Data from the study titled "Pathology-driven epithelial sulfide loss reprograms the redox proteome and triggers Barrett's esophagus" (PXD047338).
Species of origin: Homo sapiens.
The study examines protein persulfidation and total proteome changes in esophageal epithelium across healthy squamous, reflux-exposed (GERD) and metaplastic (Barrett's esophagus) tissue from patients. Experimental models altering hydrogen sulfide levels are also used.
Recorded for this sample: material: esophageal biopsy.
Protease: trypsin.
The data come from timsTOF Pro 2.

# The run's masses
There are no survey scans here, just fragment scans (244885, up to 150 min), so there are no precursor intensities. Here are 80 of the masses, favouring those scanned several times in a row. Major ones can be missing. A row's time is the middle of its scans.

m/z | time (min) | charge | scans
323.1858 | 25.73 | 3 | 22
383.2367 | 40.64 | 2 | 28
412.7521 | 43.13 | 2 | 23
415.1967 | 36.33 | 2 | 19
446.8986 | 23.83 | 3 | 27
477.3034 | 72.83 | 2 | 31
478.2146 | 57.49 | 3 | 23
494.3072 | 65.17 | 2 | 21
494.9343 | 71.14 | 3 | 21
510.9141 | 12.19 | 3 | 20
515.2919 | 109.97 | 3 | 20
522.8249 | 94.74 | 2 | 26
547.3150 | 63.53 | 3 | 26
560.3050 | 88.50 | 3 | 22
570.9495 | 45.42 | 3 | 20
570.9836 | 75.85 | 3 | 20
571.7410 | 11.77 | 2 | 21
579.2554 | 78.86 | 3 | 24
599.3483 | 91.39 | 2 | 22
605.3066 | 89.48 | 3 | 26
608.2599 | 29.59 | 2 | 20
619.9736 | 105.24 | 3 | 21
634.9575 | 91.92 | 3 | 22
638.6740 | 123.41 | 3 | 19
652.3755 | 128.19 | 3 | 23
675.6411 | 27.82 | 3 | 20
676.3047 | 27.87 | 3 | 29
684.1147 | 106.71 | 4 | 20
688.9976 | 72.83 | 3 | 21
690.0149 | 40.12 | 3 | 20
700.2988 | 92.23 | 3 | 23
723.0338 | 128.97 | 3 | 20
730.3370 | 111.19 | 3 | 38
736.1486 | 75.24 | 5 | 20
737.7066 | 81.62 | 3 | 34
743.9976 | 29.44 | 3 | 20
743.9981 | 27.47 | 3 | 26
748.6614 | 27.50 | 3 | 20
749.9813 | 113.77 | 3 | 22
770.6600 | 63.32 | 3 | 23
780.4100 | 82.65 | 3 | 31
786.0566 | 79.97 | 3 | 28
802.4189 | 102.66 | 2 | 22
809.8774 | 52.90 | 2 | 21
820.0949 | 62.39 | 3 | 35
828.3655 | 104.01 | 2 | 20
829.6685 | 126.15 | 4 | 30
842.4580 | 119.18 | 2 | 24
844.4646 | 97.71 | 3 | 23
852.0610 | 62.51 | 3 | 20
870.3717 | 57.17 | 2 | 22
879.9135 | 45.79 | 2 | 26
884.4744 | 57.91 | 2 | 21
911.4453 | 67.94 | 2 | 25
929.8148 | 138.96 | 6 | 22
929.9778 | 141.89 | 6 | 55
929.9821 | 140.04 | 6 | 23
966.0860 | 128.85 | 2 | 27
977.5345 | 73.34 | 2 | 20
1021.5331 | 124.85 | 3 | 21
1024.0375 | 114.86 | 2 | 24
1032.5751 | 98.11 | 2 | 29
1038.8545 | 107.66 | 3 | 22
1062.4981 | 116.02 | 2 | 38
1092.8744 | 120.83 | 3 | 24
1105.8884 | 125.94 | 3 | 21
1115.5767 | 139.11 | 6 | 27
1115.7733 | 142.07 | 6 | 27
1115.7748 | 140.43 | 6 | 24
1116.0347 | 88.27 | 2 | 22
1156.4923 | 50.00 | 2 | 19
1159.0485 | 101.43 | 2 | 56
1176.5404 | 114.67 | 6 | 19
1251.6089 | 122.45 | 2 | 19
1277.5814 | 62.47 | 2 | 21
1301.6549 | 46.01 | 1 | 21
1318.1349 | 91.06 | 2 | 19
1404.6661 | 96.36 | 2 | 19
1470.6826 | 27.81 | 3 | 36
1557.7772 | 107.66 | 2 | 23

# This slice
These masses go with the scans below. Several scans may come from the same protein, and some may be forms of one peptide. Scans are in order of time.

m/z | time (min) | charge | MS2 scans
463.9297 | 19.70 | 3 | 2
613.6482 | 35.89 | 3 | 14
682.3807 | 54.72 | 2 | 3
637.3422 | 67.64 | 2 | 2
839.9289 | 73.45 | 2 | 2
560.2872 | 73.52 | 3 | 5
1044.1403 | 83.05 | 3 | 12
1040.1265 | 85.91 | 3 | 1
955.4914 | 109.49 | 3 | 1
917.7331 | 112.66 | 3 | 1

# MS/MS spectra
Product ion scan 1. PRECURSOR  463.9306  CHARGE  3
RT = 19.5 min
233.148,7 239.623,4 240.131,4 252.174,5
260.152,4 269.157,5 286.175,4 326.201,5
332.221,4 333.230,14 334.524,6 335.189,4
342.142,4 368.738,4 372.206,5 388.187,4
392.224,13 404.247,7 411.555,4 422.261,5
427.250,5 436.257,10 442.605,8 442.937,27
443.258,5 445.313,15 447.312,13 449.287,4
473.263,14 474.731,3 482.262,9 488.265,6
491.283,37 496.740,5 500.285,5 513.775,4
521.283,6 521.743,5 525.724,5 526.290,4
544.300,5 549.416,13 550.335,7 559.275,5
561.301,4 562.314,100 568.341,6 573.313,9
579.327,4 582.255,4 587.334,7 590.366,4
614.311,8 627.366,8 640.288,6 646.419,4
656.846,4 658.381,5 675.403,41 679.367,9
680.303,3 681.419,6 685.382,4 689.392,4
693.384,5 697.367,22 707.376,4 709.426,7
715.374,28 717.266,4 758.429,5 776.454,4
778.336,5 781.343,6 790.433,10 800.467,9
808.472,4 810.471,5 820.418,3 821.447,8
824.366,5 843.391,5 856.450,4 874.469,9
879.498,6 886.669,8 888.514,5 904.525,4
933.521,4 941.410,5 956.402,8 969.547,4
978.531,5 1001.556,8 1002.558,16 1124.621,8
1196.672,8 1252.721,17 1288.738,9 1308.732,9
Ion assignments: y3 +EKK at 404.25, y4 +S at 491.28, y5 +A at 562.31, y6 +L at 675.40, y7 +T at 776.45, y8 +Q at 904.53, y9 +P at 1001.56, y9(3+) at 334.52, b6 at 715.37, y4-18 at 473.26, y5-18 at 544.30, y6-17 at 658.38, y7-18 at 758.43, b5-64 at 550.34, b6-18 at 697.37, internal TLA at 286.18
Proposed sequence: M(+15.99)IKPQTLASEKK - 99%

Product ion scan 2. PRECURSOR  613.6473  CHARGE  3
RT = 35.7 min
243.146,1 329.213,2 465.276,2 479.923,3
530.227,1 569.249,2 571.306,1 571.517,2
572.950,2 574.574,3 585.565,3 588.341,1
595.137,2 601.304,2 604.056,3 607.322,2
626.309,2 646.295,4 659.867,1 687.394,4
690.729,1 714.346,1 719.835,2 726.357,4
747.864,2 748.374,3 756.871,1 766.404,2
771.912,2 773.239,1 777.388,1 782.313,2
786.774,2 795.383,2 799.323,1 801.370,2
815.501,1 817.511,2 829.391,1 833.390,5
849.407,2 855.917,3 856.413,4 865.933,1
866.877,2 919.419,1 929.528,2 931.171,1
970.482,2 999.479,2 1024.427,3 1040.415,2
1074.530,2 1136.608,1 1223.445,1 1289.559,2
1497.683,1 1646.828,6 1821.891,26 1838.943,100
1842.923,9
Ion assignments: y5 at 588.34, y6 +V at 687.39, y7 +K at 815.50, y8 +N at 929.53, y8(2+) at 465.28, y15(2+) at 855.92, b9 at 1024.43, b11(2+) +KV at 626.31, y5-17 at 571.31, y15(2+) isotope at 856.41
Proposed sequence: KDVDSAYMNKVELQAK - 50% / KDVDAAYM(+15.99)NKVELQAK - 20% / other - 30%
Another sequence also explains some of the peaks.

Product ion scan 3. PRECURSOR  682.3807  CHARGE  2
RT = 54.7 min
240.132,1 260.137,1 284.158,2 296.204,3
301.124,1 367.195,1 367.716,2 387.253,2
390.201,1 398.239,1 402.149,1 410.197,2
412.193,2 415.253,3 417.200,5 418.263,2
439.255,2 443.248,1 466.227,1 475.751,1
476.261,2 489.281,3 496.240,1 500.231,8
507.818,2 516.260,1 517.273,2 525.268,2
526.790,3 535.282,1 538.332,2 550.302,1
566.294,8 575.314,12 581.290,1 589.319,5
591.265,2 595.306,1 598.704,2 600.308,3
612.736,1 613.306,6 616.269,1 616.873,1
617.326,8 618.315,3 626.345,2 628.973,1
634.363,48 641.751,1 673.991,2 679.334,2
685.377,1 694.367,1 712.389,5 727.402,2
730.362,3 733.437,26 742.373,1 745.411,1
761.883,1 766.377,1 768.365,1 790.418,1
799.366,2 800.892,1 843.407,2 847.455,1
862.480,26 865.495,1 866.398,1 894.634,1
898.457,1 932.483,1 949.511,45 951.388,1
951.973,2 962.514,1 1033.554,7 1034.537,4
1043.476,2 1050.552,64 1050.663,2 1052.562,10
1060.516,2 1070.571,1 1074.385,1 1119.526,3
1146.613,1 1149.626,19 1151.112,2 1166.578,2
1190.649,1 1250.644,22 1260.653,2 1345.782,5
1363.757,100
Ion assignments: y5 at 634.36, y6 +V at 733.44, y7 +E at 862.48, y8 +S at 949.51, y9 +T at 1050.55, y10 +V at 1149.63, y10(2+) at 575.31, b4 at 415.25, y8-17 at 932.48, y9-17(2+) at 517.27, y11-17(2+) at 617.33, b7-18 at 712.39, p at 1363.76, internal VTSE at 417.20
Proposed sequence: ITVTSEVPFSKR - 99%

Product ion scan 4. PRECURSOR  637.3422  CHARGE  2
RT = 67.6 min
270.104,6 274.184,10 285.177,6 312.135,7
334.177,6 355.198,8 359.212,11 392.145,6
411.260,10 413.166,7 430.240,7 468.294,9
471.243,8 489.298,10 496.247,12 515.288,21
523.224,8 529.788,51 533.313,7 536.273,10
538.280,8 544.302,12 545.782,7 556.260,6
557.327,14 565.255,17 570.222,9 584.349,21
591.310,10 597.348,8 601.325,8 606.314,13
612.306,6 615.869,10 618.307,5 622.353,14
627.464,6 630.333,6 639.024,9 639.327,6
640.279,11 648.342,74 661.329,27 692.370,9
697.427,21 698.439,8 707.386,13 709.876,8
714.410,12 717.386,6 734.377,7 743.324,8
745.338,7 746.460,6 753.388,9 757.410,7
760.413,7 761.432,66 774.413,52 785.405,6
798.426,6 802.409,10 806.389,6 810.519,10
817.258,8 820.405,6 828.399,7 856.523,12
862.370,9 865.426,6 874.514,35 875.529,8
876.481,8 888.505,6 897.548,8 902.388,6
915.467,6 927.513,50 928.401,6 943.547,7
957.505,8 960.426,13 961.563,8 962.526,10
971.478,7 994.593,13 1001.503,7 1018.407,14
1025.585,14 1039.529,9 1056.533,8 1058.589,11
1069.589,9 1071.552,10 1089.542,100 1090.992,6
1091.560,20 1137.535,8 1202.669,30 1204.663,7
Ion assignments: -
Proposed sequence: unknown

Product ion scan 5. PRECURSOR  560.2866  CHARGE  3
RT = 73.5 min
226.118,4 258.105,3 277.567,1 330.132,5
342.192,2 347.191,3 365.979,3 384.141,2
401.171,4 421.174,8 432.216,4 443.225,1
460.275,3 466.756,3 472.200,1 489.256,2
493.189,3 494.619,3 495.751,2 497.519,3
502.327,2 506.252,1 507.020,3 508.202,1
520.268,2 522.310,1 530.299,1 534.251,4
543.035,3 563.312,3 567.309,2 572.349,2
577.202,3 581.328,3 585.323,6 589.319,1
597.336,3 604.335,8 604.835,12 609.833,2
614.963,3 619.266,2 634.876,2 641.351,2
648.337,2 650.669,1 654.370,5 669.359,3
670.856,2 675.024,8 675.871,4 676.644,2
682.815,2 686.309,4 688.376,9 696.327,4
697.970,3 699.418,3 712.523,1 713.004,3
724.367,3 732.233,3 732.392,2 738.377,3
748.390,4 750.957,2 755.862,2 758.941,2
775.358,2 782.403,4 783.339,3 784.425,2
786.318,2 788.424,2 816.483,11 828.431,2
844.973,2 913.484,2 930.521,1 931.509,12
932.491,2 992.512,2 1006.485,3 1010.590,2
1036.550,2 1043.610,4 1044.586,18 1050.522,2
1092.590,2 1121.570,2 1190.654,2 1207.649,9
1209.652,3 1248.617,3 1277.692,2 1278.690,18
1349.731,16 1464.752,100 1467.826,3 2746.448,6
Ion assignments: y10 at 1207.65, y10(2+) at 604.34, y11 +A at 1278.69, y12 +A at 1349.73, y13 +D at 1464.75, y14(2+) +V at 782.40, b3 +DVD at 330.13, b4 +A at 401.17, b5 +A at 472.20, b6 +F at 619.27, y13-17(2+) at 724.37, y10(2+) isotope at 604.84
Proposed sequence: DVDAAFMNKVELQAK - 90%

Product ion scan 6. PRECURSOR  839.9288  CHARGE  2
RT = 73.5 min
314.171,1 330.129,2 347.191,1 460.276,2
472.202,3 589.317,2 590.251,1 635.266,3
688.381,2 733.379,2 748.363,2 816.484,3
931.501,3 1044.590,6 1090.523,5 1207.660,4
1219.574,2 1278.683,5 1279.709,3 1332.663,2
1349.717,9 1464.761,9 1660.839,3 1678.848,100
Same neutral mass as scan 5, in a different charge state and at about the same time. Shared peaks include scan 5's b3, b5, y10, y11, y12 and y13.
Ion assignments: y10 at 1207.66, y11 +A at 1278.68, y12 +A at 1349.72, y13 +D at 1464.76, b3 +DVD at 330.13, b5 +AA at 472.20, p at 1678.85
Proposed sequence: DVDAAFMNKVELQAK - 90%

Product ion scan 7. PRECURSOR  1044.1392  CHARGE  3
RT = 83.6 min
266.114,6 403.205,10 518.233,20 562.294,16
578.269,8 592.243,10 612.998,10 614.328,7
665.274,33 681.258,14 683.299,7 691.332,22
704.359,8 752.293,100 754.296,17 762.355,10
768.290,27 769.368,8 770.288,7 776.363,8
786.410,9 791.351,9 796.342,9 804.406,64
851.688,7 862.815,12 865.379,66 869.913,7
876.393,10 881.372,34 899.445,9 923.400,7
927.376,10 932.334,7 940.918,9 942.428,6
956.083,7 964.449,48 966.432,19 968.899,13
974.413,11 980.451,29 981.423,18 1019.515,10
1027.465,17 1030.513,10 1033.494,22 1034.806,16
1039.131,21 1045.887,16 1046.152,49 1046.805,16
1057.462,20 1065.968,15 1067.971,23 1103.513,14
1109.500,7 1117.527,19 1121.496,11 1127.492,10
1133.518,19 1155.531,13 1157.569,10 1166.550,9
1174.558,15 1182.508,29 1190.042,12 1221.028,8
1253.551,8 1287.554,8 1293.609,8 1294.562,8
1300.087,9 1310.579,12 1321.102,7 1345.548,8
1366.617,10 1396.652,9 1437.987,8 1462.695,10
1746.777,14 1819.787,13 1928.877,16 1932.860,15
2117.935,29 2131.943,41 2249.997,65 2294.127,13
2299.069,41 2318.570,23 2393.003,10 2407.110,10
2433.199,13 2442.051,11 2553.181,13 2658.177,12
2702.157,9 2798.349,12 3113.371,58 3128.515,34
Ion assignments: y3 +NNR at 403.21, y4 +D at 518.23, y5 +M(+15.99) at 665.27, y6 +S at 752.29, y7 +L at 865.38, y8 +V at 964.45, y12 at 1366.62, y21(2+) at 1182.51, b20(2+) at 1133.52, b21(2+) +L at 1190.04, y19-18 at 2117.94, b15-18 at 1746.78
Proposed sequence: TLYEMELS(+27.99)QMQSHASDTSVVLSM(+15.99)DNNR - 10% / TLYEMELSQMQSHAS(+27.99)DTSVVLSM(+15.99)DNNR - 10% / TLYEMELSQMQS(+27.99)HASDTSVVLSM(+15.99)DNNR - 10% / other - 70%
Localization is not certain.

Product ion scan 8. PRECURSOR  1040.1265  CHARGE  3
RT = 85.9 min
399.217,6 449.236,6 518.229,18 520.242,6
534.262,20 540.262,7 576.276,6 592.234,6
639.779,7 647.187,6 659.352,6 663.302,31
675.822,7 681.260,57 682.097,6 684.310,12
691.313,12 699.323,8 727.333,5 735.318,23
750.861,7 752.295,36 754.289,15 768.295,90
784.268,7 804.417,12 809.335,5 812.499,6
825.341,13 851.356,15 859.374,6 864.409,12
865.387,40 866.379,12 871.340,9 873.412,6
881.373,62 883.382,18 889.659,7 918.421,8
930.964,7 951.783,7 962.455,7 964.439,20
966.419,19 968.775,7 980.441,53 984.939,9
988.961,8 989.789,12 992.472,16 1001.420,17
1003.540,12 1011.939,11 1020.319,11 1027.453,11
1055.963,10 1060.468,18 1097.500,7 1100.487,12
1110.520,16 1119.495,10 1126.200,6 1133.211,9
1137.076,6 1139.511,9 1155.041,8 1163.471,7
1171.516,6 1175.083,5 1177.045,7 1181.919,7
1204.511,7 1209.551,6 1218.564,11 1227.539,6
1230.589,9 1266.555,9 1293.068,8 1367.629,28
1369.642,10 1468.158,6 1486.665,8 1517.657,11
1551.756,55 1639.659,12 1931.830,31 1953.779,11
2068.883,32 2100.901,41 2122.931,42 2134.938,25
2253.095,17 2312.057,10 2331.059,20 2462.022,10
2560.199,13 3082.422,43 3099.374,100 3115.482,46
Ion assignments: y4 at 518.23, y5 +M(+31.99) at 681.26, y6 +S at 768.30, y7 +L at 881.37, y8 +V at 980.44, y9(2+) +V at 540.26, y13(2+) at 735.32, b20(2+) at 1119.50, y19-17 at 2134.94, b18-17(2+) at 1011.94
Proposed sequence: TLYEMELSQMQSHASDTSVVLSM(+31.99)DNNR - 40% / other - 60%

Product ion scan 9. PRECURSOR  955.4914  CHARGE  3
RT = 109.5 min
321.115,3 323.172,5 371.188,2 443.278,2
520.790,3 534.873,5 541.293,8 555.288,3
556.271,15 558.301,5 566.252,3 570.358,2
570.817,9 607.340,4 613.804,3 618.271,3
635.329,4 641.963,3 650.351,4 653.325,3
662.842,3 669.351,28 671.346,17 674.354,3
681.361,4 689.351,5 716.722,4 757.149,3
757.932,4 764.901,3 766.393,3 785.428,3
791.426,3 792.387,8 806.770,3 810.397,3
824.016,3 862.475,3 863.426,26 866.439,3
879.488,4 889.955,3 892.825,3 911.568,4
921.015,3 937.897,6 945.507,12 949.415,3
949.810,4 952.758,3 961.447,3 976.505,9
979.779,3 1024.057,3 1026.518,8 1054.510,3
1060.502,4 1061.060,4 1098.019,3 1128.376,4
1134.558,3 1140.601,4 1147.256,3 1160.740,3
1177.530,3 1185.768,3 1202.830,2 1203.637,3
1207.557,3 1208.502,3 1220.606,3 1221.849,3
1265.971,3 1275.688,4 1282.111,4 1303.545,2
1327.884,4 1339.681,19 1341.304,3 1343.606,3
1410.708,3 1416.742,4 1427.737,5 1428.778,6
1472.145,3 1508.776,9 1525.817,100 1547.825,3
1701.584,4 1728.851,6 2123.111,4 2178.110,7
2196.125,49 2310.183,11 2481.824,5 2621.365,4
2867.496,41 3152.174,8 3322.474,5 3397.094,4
Ion assignments: y8 at 792.39, y9 +A at 863.43, y10 +I at 976.51, y12 +NL at 1203.64, y15 +PPQ at 1525.82, y21 at 2196.13, b3 +IQE at 371.19, b5 +NA at 556.27, b6 +L at 669.35, b8 +PL at 879.49, b9 +M(+15.99) at 1026.52, b12 +LAE at 1339.68, y14-18 at 1410.71, y15-17 at 1508.78, y21-18 at 2178.11, b8-17 at 862.48, b12-64 at 1275.69, p-17(3+) at 949.81, internal PPQ at 323.17, internal PLM(+15.99)LAE at 671.35
Proposed sequence: IQENALPLM(+15.99)LAEPPQNLIAQSQSGTGK - 90%

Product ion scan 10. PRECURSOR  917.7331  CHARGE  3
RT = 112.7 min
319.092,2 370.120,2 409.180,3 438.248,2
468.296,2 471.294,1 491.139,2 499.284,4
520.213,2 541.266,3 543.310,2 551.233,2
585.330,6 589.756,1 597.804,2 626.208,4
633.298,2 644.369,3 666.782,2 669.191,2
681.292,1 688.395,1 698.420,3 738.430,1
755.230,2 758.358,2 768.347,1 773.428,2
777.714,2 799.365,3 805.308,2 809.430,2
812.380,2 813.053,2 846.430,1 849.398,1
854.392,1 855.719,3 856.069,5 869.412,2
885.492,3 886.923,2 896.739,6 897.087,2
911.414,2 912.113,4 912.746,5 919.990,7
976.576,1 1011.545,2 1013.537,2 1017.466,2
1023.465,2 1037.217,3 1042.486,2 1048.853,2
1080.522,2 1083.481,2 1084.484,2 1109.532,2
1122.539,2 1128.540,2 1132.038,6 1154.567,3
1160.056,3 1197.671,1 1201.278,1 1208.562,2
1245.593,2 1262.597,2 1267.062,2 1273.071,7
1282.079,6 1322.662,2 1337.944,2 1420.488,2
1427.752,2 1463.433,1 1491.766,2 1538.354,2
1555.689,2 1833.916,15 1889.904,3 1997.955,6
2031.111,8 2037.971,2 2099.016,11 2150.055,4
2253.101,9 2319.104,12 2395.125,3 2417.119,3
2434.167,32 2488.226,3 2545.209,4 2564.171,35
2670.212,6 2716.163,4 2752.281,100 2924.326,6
Ion assignments: y5 at 585.33, y6 +L at 698.42, y8 +EW at 1013.54, y12 at 1427.75, y16 at 1997.96, y17 +T at 2099.02, y19 +GY at 2319.10, y19(2+) at 1160.06, b2 +(+42.01)-M(+15.99)E at 319.09, y18-18(2+) at 1122.54, y20-17(2+) at 1208.56, y21-17(2+) at 1273.07
Proposed sequence: (+42.01)-M(+15.99)ENGYTYEDYKNTAEWLLSHTK - 90%

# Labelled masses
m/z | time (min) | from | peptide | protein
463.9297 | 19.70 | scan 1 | M(+15.99)IKPQTLASEKK | PRXL2A
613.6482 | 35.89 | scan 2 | KDVDSAYMNKVELQAK (uncertain) | KRT3 (or a close relative), a contaminant, if the peptide is right
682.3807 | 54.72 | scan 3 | ITVTSEVPFSKR | RPL22
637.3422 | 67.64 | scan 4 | unknown | -
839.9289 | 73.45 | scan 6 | DVDAAFMNKVELQAK | KRT76 (or a close relative), a contaminant
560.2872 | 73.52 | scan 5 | DVDAAFMNKVELQAK | KRT76 (or a close relative), a contaminant
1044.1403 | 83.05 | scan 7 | TLYEMELS(+27.99)QMQSHASDTSVVLSM(+15.99)DNNR (only a guess) | KRT76 (or a close relative), a contaminant, if the peptide is right
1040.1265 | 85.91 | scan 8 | TLYEMELSQMQSHASDTSVVLSM(+31.99)DNNR (only a guess) | KRT76 (or a close relative), a contaminant, if the peptide is right
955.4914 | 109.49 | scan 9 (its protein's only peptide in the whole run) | IQENALPLM(+15.99)LAEPPQNLIAQSQSGTGK | DDX19B (rests on one peptide)
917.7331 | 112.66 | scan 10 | (+42.01)-M(+15.99)ENGYTYEDYKNTAEWLLSHTK | PNP